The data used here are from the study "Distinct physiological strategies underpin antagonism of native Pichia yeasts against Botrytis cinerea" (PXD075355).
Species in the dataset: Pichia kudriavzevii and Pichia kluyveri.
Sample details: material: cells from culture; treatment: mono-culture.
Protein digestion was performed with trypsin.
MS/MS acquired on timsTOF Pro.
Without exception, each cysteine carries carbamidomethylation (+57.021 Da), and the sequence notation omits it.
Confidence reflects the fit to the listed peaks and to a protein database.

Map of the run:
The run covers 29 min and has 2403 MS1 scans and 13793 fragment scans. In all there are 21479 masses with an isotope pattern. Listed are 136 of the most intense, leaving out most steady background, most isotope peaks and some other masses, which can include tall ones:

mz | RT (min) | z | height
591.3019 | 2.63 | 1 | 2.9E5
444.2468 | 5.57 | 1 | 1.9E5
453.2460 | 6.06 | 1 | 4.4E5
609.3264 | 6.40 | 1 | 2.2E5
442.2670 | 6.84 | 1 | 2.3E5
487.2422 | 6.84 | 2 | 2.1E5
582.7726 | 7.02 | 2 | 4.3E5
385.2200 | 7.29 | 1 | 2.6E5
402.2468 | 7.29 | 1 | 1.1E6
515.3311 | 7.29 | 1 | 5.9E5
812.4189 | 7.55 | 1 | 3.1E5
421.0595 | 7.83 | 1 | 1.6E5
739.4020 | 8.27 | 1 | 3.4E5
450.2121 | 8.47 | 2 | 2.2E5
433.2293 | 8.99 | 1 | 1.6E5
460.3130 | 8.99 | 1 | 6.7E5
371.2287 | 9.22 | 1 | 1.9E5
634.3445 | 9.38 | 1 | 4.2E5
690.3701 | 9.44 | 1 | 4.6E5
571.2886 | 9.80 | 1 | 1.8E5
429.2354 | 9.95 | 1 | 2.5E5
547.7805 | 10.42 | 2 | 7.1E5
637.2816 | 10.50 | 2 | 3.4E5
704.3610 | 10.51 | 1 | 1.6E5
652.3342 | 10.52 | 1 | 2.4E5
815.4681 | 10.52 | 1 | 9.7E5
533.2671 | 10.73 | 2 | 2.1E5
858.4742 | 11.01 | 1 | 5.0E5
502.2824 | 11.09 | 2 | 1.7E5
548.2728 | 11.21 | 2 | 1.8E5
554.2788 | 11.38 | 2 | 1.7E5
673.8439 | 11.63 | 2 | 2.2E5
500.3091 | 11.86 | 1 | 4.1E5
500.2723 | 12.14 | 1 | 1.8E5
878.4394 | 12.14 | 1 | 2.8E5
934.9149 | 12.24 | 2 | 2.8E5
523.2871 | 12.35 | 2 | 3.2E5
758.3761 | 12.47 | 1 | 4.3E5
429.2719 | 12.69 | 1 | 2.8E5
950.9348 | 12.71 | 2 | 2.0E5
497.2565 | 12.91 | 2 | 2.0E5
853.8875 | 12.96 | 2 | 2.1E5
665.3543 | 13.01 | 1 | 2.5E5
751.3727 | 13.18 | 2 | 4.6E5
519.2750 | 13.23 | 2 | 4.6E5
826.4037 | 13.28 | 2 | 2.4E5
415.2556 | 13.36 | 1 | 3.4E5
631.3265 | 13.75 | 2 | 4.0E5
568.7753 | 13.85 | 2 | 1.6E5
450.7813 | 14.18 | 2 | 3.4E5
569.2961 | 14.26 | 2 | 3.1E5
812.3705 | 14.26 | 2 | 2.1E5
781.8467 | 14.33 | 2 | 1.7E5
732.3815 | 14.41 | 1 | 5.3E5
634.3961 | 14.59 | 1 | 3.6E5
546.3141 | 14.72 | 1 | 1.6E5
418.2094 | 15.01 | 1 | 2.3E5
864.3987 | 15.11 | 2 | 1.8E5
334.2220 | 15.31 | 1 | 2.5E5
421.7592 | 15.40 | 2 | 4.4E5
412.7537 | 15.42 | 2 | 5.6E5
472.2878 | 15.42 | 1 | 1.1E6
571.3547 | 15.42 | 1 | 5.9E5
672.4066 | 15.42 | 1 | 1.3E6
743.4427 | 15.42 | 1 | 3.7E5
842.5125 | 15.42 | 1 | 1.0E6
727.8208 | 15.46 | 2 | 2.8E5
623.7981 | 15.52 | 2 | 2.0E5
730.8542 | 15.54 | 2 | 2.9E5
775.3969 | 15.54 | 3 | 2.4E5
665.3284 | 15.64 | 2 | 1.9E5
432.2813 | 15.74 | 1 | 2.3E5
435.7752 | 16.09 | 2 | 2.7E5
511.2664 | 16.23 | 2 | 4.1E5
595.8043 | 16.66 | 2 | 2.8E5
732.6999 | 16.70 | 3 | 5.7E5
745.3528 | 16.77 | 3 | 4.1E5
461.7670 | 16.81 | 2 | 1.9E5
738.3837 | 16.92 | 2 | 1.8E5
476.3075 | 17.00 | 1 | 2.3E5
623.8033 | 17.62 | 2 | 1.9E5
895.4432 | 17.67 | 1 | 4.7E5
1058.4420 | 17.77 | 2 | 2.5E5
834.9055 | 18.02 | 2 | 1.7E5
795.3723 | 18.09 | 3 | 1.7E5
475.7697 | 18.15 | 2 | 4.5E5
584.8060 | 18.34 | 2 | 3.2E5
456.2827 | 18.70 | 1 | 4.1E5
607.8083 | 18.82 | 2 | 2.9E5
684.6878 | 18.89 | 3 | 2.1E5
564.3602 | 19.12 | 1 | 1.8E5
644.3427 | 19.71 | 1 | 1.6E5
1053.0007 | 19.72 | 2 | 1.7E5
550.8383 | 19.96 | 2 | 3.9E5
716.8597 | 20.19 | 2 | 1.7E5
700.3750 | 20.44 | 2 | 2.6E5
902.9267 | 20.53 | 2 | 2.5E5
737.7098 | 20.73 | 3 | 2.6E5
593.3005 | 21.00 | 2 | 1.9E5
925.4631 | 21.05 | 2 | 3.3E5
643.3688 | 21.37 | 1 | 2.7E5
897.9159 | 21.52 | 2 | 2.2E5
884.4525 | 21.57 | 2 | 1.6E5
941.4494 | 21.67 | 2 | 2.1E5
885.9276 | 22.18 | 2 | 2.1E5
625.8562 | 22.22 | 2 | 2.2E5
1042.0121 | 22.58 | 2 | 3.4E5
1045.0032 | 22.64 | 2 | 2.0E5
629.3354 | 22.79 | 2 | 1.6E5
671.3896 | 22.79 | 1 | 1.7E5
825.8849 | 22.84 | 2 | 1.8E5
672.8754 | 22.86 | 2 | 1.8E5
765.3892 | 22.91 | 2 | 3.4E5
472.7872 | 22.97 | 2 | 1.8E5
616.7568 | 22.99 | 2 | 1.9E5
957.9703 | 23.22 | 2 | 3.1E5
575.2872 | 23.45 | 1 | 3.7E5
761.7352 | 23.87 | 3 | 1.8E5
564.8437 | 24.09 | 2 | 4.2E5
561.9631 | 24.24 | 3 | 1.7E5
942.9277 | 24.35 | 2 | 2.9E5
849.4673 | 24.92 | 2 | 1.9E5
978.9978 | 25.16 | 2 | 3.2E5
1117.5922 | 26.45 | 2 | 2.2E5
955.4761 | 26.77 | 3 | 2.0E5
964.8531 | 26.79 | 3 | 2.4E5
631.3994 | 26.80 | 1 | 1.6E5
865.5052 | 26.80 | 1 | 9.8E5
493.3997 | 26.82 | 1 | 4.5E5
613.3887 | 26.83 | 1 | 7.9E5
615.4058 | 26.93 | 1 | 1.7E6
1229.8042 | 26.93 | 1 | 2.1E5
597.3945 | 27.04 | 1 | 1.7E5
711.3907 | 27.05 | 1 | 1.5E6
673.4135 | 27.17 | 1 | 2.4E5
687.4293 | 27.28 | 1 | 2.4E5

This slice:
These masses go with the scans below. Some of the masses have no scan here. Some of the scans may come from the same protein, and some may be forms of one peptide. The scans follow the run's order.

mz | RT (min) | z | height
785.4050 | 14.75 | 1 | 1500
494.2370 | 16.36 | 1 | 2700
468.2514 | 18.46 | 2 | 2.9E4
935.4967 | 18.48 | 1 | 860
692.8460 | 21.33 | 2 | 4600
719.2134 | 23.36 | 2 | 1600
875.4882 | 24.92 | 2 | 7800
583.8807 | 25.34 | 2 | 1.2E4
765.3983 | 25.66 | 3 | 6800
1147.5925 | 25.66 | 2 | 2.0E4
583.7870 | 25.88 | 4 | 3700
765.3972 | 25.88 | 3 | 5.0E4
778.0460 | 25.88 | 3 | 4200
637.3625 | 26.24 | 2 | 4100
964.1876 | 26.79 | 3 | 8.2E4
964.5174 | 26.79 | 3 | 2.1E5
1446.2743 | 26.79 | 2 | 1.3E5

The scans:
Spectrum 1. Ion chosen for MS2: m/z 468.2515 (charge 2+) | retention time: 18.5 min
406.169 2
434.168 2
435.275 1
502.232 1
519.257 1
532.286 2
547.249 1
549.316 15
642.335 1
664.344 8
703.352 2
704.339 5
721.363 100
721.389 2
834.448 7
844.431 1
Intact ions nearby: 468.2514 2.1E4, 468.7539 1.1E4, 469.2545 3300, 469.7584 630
Best hit: TLGDNFLR
Estimated confidence: 99%
Source protein: candidapepsin (JL09_g3681, A0A099NYR4)
Peak annotations: [(435.275, "y3"), (549.316, "y4"), (664.344, "y5"), (721.363, "y6"), (834.448, "y7"), (532.286, "y4-17"), (703.352, "y6-18"), (704.339, "y6-17"), (434.168, "internal GDNF")]

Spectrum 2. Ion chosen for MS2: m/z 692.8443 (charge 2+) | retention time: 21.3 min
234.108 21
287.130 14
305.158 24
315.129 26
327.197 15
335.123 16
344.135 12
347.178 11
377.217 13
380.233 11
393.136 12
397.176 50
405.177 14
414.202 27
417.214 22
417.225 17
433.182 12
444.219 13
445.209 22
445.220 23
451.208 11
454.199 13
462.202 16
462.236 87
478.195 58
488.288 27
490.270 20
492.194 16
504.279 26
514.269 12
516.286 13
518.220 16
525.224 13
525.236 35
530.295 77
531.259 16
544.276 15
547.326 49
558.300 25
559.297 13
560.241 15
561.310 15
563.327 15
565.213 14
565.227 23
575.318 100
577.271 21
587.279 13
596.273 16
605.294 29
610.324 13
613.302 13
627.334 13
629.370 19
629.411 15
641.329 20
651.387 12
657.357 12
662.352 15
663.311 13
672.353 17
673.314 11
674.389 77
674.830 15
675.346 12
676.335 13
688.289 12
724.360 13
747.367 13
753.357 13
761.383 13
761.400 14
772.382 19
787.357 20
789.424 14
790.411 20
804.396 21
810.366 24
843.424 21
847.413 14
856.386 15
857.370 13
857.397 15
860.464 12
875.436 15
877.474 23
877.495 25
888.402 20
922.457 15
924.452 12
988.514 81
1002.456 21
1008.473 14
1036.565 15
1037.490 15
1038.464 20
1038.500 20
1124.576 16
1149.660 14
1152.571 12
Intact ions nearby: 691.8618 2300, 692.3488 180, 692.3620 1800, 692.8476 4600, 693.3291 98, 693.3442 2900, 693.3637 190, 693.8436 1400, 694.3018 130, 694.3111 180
Best hit: AIYNLVDAQYSQ
Estimated confidence: 99%
Source protein: candidapepsin (JL09_g3681, A0A099NYR4)
Peak annotations: [(234.108, "y2"), (397.176, "y3"), (525.236, "y4"), (596.273, "y5"), (810.366, "y7"), (1037.490, "y9"), (462.236, "b4"), (575.318, "b5"), (674.389, "b6"), (789.424, "b7"), (860.464, "b8"), (988.514, "b9"), (444.219, "b4-18"), (445.209, "b4-17"), (558.300, "b5-17"), (657.357, "b6-17"), (772.382, "b7-17"), (843.424, "b8-17"), (547.326, "a5"), (315.129, "internal DAQ"), (414.202, "internal VDAQ"), (478.195, "internal DAQY"), (490.270, "internal YNLV")]

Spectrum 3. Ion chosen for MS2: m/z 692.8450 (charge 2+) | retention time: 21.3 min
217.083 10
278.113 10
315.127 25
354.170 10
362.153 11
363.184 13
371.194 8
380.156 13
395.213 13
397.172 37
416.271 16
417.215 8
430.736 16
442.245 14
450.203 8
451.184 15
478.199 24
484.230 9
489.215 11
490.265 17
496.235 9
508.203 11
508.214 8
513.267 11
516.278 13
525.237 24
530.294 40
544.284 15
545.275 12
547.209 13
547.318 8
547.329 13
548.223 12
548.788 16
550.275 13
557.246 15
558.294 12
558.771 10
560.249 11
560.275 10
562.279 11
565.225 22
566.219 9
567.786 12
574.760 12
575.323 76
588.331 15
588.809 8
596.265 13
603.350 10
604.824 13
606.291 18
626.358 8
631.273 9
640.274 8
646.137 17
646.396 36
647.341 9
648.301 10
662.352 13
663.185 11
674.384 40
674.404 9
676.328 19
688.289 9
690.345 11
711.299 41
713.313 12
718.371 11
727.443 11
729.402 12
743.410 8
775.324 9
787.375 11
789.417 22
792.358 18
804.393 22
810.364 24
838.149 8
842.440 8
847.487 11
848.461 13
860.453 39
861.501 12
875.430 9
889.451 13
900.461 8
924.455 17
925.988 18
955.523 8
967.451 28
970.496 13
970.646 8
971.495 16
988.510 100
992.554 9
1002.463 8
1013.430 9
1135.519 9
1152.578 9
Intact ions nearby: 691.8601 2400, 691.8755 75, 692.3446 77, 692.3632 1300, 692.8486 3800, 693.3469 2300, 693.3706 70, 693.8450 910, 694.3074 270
The same precursor as scan 2 and at about the same time. The peaks in common include scan 2's b6, b7, b8, b9, y3, y4, y5 and y7.
Best hit: AIYNLVDAQYSQ
Estimated confidence: 85%
Source protein: candidapepsin (JL09_g3681, A0A099NYR4)
Peak annotations: [(397.172, "y3"), (525.237, "y4"), (596.265, "y5"), (711.299, "y6"), (810.364, "y7"), (575.323, "b5"), (674.384, "b6"), (789.417, "b7"), (860.453, "b8"), (988.510, "b9"), (217.083, "y2-17"), (508.203, "y4-17"), (792.358, "y7-18"), (558.294, "b5-17"), (842.440, "b8-18"), (970.496, "b9-18"), (971.495, "b9-17"), (547.329, "a5"), (646.396, "a6"), (450.203, "internal AQYS"), (490.265, "internal YNLV")]

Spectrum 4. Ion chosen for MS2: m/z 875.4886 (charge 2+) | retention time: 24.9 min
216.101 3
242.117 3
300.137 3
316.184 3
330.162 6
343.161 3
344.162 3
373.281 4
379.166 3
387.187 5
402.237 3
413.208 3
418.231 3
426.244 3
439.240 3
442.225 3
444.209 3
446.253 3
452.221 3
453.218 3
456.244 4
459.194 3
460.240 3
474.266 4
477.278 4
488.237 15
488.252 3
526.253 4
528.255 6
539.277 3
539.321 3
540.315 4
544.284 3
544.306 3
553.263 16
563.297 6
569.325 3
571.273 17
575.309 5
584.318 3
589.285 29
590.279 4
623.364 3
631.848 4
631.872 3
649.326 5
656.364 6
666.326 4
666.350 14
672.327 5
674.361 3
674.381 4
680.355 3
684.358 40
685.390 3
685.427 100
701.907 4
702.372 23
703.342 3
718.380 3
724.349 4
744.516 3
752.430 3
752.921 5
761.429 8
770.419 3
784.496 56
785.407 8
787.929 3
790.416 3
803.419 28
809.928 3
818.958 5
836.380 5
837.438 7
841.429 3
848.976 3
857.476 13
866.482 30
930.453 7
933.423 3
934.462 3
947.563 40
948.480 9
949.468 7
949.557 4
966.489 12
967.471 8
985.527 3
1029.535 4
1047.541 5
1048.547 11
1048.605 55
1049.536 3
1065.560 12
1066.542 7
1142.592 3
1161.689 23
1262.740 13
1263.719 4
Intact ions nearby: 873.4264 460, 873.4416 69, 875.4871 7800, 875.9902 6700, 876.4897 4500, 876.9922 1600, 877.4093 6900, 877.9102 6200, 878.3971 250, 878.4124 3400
Best hit: LDTGTTLTYVPTNLLK
Estimated confidence: 99%
Source protein: candidapepsin (JL09_g3681, A0A099NYR4)
Peak annotations: [(373.281, "y3"), (685.427, "y6"), (784.496, "y7"), (947.563, "y8"), (1048.605, "y9"), (1161.689, "y10"), (1262.740, "y11"), (631.872, "y11^2"), (761.429, "y14^2"), (818.958, "y15^2"), (330.162, "b3"), (387.187, "b4"), (488.237, "b5"), (589.285, "b6"), (702.372, "b7"), (803.419, "b8"), (966.489, "b9"), (1065.560, "b10"), (623.364, "y11-17^2"), (701.907, "y13-18^2"), (752.430, "y14-18^2"), (752.921, "y14-17^2"), (809.928, "y15-18^2"), (571.273, "b6-18"), (684.358, "b7-18"), (785.407, "b8-18"), (948.480, "b9-18"), (1047.541, "b10-18"), (460.240, "a5"), (866.482, "precursor-18^2"), (216.101, "internal TN"), (539.321, "internal PTNLL")]

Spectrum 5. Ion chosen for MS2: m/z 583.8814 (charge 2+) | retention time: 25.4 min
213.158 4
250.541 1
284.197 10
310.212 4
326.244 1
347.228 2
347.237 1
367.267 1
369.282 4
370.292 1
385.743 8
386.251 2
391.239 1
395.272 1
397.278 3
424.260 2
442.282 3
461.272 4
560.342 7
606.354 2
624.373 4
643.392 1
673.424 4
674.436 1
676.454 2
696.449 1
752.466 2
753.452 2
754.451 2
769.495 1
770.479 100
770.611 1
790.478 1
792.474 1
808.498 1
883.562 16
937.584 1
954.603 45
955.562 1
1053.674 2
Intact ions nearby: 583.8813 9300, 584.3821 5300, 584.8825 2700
Best hit: IVALPIVNSLK
Estimated confidence: 99%
Source protein: candidapepsin (JL09_g3681, A0A099NYR4)
Peak annotations: [(347.228, "y3"), (461.272, "y4"), (560.342, "y5"), (673.424, "y6"), (770.479, "y7"), (385.743, "y7^2"), (883.562, "y8"), (442.282, "y8^2"), (954.603, "y9"), (1053.674, "y10"), (213.158, "b2"), (284.197, "b3"), (397.278, "b4"), (752.466, "y7-18"), (753.452, "y7-17"), (937.584, "y9-17"), (310.212, "internal PIV"), (624.373, "internal PIVNSL")]

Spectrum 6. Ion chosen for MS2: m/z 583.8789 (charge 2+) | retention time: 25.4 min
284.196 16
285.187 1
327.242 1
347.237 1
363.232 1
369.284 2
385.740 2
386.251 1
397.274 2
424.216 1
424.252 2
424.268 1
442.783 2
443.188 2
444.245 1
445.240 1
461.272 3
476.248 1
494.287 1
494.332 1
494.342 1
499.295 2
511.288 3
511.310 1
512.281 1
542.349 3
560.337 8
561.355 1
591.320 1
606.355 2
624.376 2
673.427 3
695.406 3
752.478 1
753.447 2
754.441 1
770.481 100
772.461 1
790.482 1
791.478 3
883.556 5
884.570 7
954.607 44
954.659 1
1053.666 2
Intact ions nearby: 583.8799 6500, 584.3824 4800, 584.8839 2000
Same precursor as scan 5 and at about the same time. Recurring here: scan 5's y4, y5, y6, y7, y7^2, y8, y9 and y10.
Best hit: IVALPIVNSLK
Estimated confidence: 99%
Source protein: candidapepsin (JL09_g3681, A0A099NYR4)
Peak annotations: [(461.272, "y4"), (560.337, "y5"), (673.427, "y6"), (770.481, "y7"), (385.740, "y7^2"), (883.556, "y8"), (954.607, "y9"), (1053.666, "y10"), (284.196, "b3"), (397.274, "b4"), (494.332, "b5"), (444.245, "y4-17"), (752.478, "y7-18"), (753.447, "y7-17"), (369.284, "a4"), (424.252, "internal PIVN"), (511.288, "internal PIVNS")]

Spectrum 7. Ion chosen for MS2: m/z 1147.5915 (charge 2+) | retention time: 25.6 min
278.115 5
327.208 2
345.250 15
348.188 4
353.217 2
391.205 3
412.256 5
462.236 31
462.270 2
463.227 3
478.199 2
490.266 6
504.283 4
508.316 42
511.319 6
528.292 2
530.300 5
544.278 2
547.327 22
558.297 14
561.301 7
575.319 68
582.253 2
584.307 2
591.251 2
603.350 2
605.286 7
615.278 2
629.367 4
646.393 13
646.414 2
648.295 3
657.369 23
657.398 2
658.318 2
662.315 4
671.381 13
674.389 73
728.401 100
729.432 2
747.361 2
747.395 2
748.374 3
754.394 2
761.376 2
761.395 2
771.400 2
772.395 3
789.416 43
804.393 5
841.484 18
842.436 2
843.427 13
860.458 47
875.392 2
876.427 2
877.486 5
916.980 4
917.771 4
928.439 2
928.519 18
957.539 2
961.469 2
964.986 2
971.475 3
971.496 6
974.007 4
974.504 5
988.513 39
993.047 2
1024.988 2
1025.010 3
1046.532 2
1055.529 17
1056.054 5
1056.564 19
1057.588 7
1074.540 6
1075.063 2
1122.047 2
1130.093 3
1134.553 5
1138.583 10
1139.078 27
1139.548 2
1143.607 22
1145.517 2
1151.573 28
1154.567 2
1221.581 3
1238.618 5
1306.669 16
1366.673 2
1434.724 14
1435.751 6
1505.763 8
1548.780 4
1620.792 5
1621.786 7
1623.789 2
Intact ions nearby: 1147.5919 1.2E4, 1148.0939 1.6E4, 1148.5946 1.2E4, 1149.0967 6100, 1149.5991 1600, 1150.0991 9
Against scan 3, this peptide measures about 909.49 Da heavier. Shared peaks include scan 3's b5, b6, b7, b8 and b9. Moved by the same mass: that scan's y3 to 1306.669 (y11 here), y4 to 1434.724 (y12 here), y5 to 1505.763 (y13 here), y6 to 1620.792 (y14 here).
Best hit: AIYNLVDAQYSQSIGYYVVK
Estimated confidence: 99%
Source protein: candidapepsin (JL09_g3681, A0A099NYR4)
Peak annotations: [(345.250, "y3"), (508.316, "y4"), (671.381, "y5"), (728.401, "y6"), (841.484, "y7"), (928.519, "y8"), (1056.564, "y9"), (1143.607, "y10"), (1306.669, "y11"), (1434.724, "y12"), (1505.763, "y13"), (1620.792, "y14"), (916.980, "y16^2"), (974.007, "y17^2"), (1055.529, "y18^2"), (348.188, "b3"), (462.236, "b4"), (575.319, "b5"), (674.389, "b6"), (789.416, "b7"), (860.458, "b8"), (988.513, "b9"), (1151.573, "b10"), (1238.618, "b11"), (1366.673, "b12"), (1623.789, "b15"), (964.986, "y17-18^2"), (1046.532, "y18-18^2"), (558.297, "b5-17"), (657.369, "b6-17"), (771.400, "b7-18"), (772.395, "b7-17"), (842.436, "b8-18"), (843.427, "b8-17"), (971.475, "b9-17"), (1134.553, "b10-17"), (1221.581, "b11-17"), (1548.780, "b14-18"), (547.327, "a5"), (646.393, "a6"), (1138.583, "precursor-18^2"), (1139.078, "precursor-17^2"), (278.115, "internal YN"), (490.266, "internal YNLV"), (504.283, "internal IYNL"), (974.504, "y17^2 isotope"), (1621.786, "y14 isotope")]

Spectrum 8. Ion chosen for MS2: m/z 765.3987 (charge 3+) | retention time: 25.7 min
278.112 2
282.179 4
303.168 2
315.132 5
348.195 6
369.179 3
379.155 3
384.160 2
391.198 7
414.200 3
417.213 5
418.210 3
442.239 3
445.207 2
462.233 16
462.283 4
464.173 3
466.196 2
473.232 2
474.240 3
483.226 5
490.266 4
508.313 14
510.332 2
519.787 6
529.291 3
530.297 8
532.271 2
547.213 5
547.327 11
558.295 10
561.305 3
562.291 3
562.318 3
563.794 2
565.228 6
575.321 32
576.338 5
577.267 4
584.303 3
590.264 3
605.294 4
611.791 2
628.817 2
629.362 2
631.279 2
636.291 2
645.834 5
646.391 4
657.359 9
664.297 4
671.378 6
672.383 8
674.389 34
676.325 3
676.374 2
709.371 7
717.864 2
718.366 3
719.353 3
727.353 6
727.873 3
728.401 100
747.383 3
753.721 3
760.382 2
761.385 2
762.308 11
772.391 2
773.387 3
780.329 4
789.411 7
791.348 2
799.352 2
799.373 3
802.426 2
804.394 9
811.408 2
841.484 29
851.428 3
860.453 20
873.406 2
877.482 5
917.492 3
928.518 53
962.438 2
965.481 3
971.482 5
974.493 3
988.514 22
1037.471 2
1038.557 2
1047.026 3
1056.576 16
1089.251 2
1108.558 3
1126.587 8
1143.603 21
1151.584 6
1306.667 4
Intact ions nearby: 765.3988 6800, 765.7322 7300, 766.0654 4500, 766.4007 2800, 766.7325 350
The same neutral mass as scan 7, at another charge and at about the same time. Shared peaks include scan 7's y4, y5, y6, y7, y8, y9, y10 and y11.
Best hit: AIYNLVDAQYSQSIGYYVVK
Estimated confidence: 99%
Source protein: candidapepsin (JL09_g3681, A0A099NYR4)
Peak annotations: [(508.313, "y4"), (671.378, "y5"), (728.401, "y6"), (841.484, "y7"), (928.518, "y8"), (1056.576, "y9"), (1143.603, "y10"), (1306.667, "y11"), (717.864, "y12^2"), (348.195, "b3"), (462.233, "b4"), (575.321, "b5"), (674.389, "b6"), (789.411, "b7"), (860.453, "b8"), (988.514, "b9"), (1151.584, "b10"), (1038.557, "y9-18"), (519.787, "y9-18^2"), (1126.587, "y10-17"), (563.794, "y10-17^2"), (851.428, "y15-18^2"), (965.481, "y17-17^2"), (1047.026, "y18-17^2"), (445.207, "b4-17"), (558.295, "b5-17"), (657.359, "b6-17"), (772.391, "b7-17"), (971.482, "b9-17"), (547.327, "a5"), (646.391, "a6"), (278.112, "internal YN"), (315.132, "internal DAQ"), (391.198, "internal IYN"), (414.200, "internal VDAQ"), (466.196, "internal YSQS"), (483.226, "internal GYYV"), (490.266, "internal YNLV"), (718.366, "y12^2 isotope")]

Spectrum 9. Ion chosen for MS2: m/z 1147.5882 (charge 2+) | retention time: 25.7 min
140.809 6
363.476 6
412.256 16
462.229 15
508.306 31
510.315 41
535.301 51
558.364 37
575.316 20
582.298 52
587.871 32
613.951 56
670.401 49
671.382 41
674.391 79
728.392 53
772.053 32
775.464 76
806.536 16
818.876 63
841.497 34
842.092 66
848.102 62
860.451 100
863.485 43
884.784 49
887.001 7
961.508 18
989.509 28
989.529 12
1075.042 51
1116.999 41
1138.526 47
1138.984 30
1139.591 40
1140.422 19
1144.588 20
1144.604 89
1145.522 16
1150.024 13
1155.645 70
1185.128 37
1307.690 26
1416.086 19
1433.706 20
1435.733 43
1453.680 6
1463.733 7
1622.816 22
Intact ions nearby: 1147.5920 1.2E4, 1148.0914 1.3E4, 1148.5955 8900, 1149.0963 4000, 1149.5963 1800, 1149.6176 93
The same precursor as scan 7 and at about the same time. Shared peaks include scan 7's b4, b5, b6, b8, y4, y5, y6 and y7.
Best hit: AIYNLVDAQYSQSIGYYVVK
Estimated confidence: 90%
Source protein: candidapepsin (JL09_g3681, A0A099NYR4)
Peak annotations: [(508.306, "y4"), (671.382, "y5"), (728.392, "y6"), (841.497, "y7"), (462.229, "b4"), (575.316, "b5"), (674.391, "b6"), (860.451, "b8"), (1453.680, "b13")]

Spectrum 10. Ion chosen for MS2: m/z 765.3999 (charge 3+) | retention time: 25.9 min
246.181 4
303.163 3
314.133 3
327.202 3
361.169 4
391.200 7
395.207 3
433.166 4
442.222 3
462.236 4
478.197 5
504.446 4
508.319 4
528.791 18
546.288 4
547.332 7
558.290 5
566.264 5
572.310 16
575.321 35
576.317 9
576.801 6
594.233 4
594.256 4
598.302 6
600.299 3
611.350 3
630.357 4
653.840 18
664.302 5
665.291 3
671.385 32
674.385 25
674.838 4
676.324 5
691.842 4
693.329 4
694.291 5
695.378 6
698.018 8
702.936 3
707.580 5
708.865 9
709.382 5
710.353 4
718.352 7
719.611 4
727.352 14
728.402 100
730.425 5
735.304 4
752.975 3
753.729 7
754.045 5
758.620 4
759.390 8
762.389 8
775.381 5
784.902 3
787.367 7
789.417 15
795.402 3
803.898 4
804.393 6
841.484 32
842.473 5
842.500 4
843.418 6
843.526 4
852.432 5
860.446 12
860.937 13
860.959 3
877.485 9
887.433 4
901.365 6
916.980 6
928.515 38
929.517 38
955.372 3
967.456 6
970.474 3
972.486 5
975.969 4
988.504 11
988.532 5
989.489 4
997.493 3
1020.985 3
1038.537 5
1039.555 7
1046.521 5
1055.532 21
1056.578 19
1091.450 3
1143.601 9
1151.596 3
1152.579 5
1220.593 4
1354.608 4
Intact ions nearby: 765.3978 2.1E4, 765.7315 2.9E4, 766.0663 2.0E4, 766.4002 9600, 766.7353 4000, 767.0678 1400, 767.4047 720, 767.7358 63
The same precursor as scan 8 and at about the same time. Recurring here: scan 8's b9, y4, y5, y6, y7, y8, y9 and y10.
Best hit: AIYNLVDAQYSQSIGYYVVK
Estimated confidence: 99%
Source protein: candidapepsin (JL09_g3681, A0A099NYR4)
Peak annotations: [(246.181, "y2"), (508.319, "y4"), (671.385, "y5"), (728.402, "y6"), (841.484, "y7"), (928.515, "y8"), (1056.578, "y9"), (528.791, "y9^2"), (1143.601, "y10"), (572.310, "y10^2"), (653.840, "y11^2"), (916.980, "y16^2"), (1055.532, "y18^2"), (462.236, "b4"), (575.321, "b5"), (674.385, "b6"), (789.417, "b7"), (860.446, "b8"), (988.504, "b9"), (1039.555, "y9-17"), (708.865, "y12-18^2"), (1046.521, "y18-18^2"), (558.290, "b5-17"), (843.418, "b8-17"), (1220.593, "b11-18"), (759.390, "precursor-18^3"), (327.202, "internal NLV"), (391.200, "internal IYN"), (478.197, "internal DAQY"), (929.517, "y8 isotope")]

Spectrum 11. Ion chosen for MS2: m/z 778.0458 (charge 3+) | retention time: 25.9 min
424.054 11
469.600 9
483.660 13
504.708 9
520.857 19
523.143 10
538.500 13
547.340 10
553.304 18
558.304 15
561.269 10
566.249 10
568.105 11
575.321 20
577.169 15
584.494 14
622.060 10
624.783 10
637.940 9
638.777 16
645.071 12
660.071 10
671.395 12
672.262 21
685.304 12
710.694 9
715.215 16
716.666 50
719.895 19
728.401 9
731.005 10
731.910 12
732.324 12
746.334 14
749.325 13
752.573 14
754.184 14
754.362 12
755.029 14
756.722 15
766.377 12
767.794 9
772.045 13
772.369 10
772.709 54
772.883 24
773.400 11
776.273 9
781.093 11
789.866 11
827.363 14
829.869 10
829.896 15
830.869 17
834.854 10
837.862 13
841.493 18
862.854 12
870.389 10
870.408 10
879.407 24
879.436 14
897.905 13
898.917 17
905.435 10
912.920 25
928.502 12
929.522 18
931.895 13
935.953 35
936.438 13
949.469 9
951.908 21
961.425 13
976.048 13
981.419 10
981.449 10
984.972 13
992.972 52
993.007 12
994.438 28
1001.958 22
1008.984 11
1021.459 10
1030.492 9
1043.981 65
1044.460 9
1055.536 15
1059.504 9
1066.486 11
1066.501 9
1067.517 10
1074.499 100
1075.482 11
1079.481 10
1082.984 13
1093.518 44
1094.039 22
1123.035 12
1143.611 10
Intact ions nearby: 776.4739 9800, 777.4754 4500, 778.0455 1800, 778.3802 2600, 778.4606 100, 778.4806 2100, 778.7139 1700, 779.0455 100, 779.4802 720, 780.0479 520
Compared with scan 10, the neutral mass is about 37.94 Da heavier. Shared peaks include scan 10's b5, y6, y7, y8 and y10. Moved by the same mass, divided by the ion's charge: scan 10's b7 to 827.363, y16^2 to 935.953, y18^2 to 1074.499.
Best hit: AIYNLVDAQYSQSIGYYVVK with a calcium ion in place of two protons (+37.947 Da) (unlocalised)
Estimated confidence: 90%
Source protein: candidapepsin (JL09_g3681, A0A099NYR4)
Peak annotations: [(728.401, "y6"), (841.493, "y7"), (928.502, "y8"), (1143.611, "y10"), (829.869, "y14^2"), (879.407, "y15^2"), (935.953, "y16^2"), (992.972, "y17^2"), (1074.499, "y18^2"), (754.362, "y19^3"), (575.321, "b5"), (827.363, "b7"), (870.408, "y15-18^2"), (772.045, "precursor-18^3"), (772.369, "precursor-17^3")]

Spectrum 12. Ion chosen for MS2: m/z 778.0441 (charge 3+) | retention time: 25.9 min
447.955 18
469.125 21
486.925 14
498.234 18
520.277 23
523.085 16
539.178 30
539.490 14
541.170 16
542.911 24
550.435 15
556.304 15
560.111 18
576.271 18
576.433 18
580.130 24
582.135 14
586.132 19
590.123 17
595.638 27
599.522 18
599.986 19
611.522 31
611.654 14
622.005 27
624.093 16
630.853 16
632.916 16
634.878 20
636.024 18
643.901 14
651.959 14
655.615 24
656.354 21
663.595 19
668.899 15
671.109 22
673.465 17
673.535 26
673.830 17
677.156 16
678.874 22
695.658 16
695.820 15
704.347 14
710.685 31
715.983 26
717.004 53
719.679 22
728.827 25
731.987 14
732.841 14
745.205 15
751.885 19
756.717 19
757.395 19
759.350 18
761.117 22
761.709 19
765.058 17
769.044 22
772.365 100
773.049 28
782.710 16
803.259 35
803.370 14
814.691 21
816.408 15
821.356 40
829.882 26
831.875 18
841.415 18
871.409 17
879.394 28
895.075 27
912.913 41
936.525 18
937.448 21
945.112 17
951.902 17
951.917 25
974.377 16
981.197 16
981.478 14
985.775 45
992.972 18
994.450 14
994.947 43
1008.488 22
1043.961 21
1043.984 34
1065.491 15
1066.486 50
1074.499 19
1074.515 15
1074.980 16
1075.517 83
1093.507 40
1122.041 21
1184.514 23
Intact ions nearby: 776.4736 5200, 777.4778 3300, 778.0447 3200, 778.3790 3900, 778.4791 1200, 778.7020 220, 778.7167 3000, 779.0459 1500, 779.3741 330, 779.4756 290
The same neutral mass and time as scan 11, whose y14^2, y15^2, y17^2 and y18^2 recur. So it is probably the same peptide, though this scan can't settle it alone.
Best hit: no confident match

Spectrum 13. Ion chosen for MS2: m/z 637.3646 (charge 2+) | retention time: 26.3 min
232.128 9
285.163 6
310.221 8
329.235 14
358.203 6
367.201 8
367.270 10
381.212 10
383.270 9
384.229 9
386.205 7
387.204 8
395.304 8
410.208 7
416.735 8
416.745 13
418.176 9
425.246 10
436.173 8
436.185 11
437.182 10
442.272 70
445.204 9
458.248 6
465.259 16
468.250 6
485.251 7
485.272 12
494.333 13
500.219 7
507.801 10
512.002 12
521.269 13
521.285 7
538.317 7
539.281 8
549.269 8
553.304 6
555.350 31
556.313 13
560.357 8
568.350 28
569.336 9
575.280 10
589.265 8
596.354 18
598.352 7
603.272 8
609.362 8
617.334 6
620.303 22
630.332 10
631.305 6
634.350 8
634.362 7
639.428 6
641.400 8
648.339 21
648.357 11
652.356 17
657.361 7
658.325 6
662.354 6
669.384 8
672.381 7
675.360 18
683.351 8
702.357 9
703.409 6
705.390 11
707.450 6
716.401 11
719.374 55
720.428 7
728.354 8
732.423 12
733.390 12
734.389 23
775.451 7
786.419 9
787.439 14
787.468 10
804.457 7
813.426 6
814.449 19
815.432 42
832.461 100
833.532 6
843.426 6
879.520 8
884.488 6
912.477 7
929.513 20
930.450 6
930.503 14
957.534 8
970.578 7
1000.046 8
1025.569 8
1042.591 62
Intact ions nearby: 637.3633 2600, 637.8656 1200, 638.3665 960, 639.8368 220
Best hit: YTGNIVALPIVN
Estimated confidence: 99%
Source protein: candidapepsin (JL09_g3681, A0A099NYR4)
Peak annotations: [(232.128, "y2"), (442.272, "y4"), (555.350, "y5"), (436.185, "b4"), (549.269, "b5"), (648.339, "b6"), (719.374, "b7"), (832.461, "b8"), (929.513, "b9"), (1042.591, "b10"), (425.246, "y4-17"), (609.362, "y6-17"), (418.176, "b4-18"), (630.332, "b6-18"), (631.305, "b6-17"), (702.357, "b7-17"), (814.449, "b8-18"), (815.432, "b8-17"), (912.477, "b9-17"), (1025.569, "b10-17"), (384.229, "internal GNIV"), (386.205, "internal TGNI")]

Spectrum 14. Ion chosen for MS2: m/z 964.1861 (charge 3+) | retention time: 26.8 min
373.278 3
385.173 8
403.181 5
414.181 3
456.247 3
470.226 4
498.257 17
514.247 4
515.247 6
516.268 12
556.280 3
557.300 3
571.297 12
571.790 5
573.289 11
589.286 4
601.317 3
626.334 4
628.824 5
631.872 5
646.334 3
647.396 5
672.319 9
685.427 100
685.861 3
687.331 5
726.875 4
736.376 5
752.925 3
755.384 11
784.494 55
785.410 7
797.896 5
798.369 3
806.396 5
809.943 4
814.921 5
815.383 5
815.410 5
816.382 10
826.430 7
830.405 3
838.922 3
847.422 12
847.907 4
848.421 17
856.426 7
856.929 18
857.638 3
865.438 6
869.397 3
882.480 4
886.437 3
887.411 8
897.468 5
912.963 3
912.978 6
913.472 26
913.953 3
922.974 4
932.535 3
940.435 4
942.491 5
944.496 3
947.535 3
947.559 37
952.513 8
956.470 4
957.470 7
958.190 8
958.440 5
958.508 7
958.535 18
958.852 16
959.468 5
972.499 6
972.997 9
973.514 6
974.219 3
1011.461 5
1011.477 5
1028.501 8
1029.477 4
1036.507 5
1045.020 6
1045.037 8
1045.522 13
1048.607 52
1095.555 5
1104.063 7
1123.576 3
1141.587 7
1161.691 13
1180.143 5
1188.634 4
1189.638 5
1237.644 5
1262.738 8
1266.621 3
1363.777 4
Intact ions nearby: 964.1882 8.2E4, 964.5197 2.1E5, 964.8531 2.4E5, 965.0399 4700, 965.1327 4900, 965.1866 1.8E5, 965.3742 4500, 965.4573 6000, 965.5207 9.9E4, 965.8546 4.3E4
Relative to scan 4, the neutral mass is about 1140.57 Da heavier. Recurring here: that scan's y3, y6, y7, y8, y9, y10, y11 and y11^2.
Best hit: TEATLGNGAAAALLDTGTTLTYVPTNLLK
Estimated confidence: 99%
Source protein: candidapepsin (JL09_g3681, A0A099NYR4)
Peak annotations: [(373.278, "y3"), (685.427, "y6"), (784.494, "y7"), (947.559, "y8"), (1048.607, "y9"), (1161.691, "y10"), (1262.738, "y11"), (631.872, "y11^2"), (1363.777, "y12"), (403.181, "b4"), (516.268, "b5"), (573.289, "b6"), (687.331, "b7"), (815.383, "b9"), (886.437, "b10"), (957.470, "b11"), (1028.501, "b12"), (1141.587, "b13"), (752.925, "y14-17^2"), (809.943, "y15-18^2"), (958.535, "y18-18^2"), (385.173, "b4-18"), (498.257, "b5-18"), (798.369, "b9-17"), (869.397, "b10-17"), (940.435, "b11-17"), (1011.477, "b12-17"), (1123.576, "b13-18"), (1237.644, "b14-17"), (958.190, "precursor-18^3"), (958.508, "precursor-17^3")]

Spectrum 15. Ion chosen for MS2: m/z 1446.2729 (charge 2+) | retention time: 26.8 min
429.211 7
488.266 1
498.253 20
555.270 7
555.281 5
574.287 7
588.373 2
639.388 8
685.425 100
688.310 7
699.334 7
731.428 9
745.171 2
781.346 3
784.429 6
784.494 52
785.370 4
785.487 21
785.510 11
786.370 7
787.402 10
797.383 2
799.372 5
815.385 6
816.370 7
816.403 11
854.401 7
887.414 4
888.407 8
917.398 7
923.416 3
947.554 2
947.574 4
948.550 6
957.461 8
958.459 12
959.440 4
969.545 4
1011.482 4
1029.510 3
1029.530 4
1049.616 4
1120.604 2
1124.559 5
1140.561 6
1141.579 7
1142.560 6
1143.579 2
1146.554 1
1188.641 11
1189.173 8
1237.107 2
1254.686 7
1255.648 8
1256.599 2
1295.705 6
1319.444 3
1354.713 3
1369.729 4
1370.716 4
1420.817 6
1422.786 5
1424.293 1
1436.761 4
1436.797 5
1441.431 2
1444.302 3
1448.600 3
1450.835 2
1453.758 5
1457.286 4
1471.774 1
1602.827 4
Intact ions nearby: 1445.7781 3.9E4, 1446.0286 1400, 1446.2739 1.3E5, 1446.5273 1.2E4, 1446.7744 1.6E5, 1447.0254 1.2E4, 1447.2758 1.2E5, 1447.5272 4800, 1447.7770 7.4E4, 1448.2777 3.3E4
Relative to scan 14, this peptide measures about 0.99 Da heavier. The peaks in common include scan 14's y6, y7 and y8. Shifted by that mass: scan 14's b7 to 688.310, b9 to 816.370, b10 to 887.414, b11 to 958.459, b13 to 1142.560.
Best hit: TEATLGN(deam)GAAAALLDTGTTLTYVPTNLLK
Estimated confidence: 85%
Source protein: candidapepsin (JL09_g3681, A0A099NYR4)
Peak annotations: [(588.373, "y5"), (685.425, "y6"), (784.494, "y7"), (947.554, "y8"), (1420.817, "y13"), (1188.641, "y24^2"), (1295.705, "y26^2"), (688.310, "b7"), (816.370, "b9"), (887.414, "b10"), (958.459, "b11"), (1142.560, "b13"), (1255.648, "b14"), (498.253, "b5-18"), (555.281, "b6-18"), (1011.482, "b12-18"), (1124.559, "b13-18")]

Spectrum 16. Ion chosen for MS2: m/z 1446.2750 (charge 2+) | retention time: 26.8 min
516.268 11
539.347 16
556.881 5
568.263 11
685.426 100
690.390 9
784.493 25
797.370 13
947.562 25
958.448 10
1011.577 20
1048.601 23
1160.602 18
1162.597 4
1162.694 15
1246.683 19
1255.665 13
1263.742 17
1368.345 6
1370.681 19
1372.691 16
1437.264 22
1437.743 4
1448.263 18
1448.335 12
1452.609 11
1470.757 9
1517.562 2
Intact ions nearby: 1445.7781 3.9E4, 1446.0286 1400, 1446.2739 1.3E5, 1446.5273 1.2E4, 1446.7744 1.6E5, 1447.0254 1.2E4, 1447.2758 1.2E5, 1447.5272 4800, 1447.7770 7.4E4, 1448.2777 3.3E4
The same precursor as scan 15 and at about the same time. Shared peaks include that scan's b11, b14, y6, y7 and y8.
Best hit: TEATLGN(deam)GAAAALLDTGTTLTYVPTNLLK
Estimated confidence: 80%
Source protein: candidapepsin (JL09_g3681, A0A099NYR4), if the peptide is right
Peak annotations: [(685.426, "y6"), (784.493, "y7"), (947.562, "y8"), (1048.601, "y9"), (516.268, "b5"), (958.448, "b11"), (1255.665, "b14"), (1370.681, "b15"), (1437.264, "precursor-18^2"), (1437.743, "precursor-17^2")]

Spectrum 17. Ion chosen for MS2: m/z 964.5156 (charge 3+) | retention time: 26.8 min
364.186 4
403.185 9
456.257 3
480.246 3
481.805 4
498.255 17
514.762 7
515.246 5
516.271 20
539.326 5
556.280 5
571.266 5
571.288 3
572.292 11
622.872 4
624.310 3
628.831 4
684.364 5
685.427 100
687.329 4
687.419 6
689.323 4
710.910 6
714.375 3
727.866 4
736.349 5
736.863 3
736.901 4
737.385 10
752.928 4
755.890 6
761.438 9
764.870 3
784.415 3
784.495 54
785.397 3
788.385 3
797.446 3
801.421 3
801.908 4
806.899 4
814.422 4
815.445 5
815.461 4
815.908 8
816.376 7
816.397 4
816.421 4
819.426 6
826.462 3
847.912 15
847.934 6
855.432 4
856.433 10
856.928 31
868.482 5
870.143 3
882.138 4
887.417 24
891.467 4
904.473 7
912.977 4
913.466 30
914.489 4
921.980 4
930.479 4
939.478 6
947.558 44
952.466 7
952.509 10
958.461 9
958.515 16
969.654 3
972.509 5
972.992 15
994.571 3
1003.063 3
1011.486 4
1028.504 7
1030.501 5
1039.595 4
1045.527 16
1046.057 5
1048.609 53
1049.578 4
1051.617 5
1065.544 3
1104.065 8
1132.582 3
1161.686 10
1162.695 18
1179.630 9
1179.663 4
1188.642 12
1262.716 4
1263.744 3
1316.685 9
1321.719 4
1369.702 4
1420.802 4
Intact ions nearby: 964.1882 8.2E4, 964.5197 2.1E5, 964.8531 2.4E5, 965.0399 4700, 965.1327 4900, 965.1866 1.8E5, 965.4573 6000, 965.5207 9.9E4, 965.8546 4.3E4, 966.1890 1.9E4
Same neutral mass as scan 15, at another charge and at about the same time. Shared peaks include scan 15's b9, b10, b11, y6, y7, y8, y13 and y24^2.
Best hit: TEATLGN(deam)GAAAALLDTGTTLTYVPTNLLK
Estimated confidence: 75%
Source protein: candidapepsin (JL09_g3681, A0A099NYR4), if the peptide is right
Peak annotations: [(685.427, "y6"), (784.495, "y7"), (947.558, "y8"), (1048.609, "y9"), (1161.686, "y10"), (1420.802, "y13"), (710.910, "y13^2"), (761.438, "y14^2"), (1003.063, "y19^2"), (1188.642, "y24^2"), (403.185, "b4"), (516.271, "b5"), (816.376, "b9"), (887.417, "b10"), (958.461, "b11"), (622.872, "y11-18^2"), (752.928, "y14-17^2"), (1179.630, "y24-18^2"), (498.255, "b5-18"), (1011.486, "b12-18"), (788.385, "a9"), (958.515, "precursor-18^3"), (364.186, "internal TYV")]

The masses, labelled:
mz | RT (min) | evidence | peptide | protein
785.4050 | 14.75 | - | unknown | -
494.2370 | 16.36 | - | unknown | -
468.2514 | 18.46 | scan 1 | TLGDNFLR | candidapepsin (A0A099NYR4)
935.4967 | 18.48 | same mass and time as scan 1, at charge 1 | TLGDNFLR | candidapepsin (A0A099NYR4)
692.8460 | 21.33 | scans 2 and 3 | AIYNLVDAQYSQ | candidapepsin (A0A099NYR4)
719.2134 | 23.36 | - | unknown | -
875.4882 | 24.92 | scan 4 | LDTGTTLTYVPTNLLK | candidapepsin (A0A099NYR4)
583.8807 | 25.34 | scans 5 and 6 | IVALPIVNSLK | candidapepsin (A0A099NYR4)
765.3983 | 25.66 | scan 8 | AIYNLVDAQYSQSIGYYVVK | candidapepsin (A0A099NYR4)
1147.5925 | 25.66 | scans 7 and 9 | AIYNLVDAQYSQSIGYYVVK | candidapepsin (A0A099NYR4)
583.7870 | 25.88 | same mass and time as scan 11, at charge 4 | AIYNLVDAQYSQSIGYYVVK + a calcium ion in place of two protons (+37.947 Da) (site open) | candidapepsin (A0A099NYR4)
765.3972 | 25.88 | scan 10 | AIYNLVDAQYSQSIGYYVVK | candidapepsin (A0A099NYR4)
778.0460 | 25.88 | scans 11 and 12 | AIYNLVDAQYSQSIGYYVVK plus a calcium ion in place of two protons (+37.947 Da), site not determined | candidapepsin (A0A099NYR4)
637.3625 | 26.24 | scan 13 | YTGNIVALPIVN | candidapepsin (A0A099NYR4)
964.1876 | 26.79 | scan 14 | TEATLGNGAAAALLDTGTTLTYVPTNLLK | candidapepsin (A0A099NYR4)
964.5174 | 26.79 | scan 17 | TEATLGN(deam)GAAAALLDTGTTLTYVPTNLLK (uncertain) | candidapepsin (A0A099NYR4), if the peptide is right
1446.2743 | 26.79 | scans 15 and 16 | TEATLGN(deam)GAAAALLDTGTTLTYVPTNLLK | candidapepsin (A0A099NYR4)

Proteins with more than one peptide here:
- Scans 1, 2, 3, 4, 5, 6, 7, 8, 9, 10, 11, 13, 14 and 15: 7 peptides of candidapepsin (JL09_g3681, A0A099NYR4). These scans cover residues 285-299, 325-373 and 426-433 of its 1325 residues. Scans 16 and 17 may belong here too.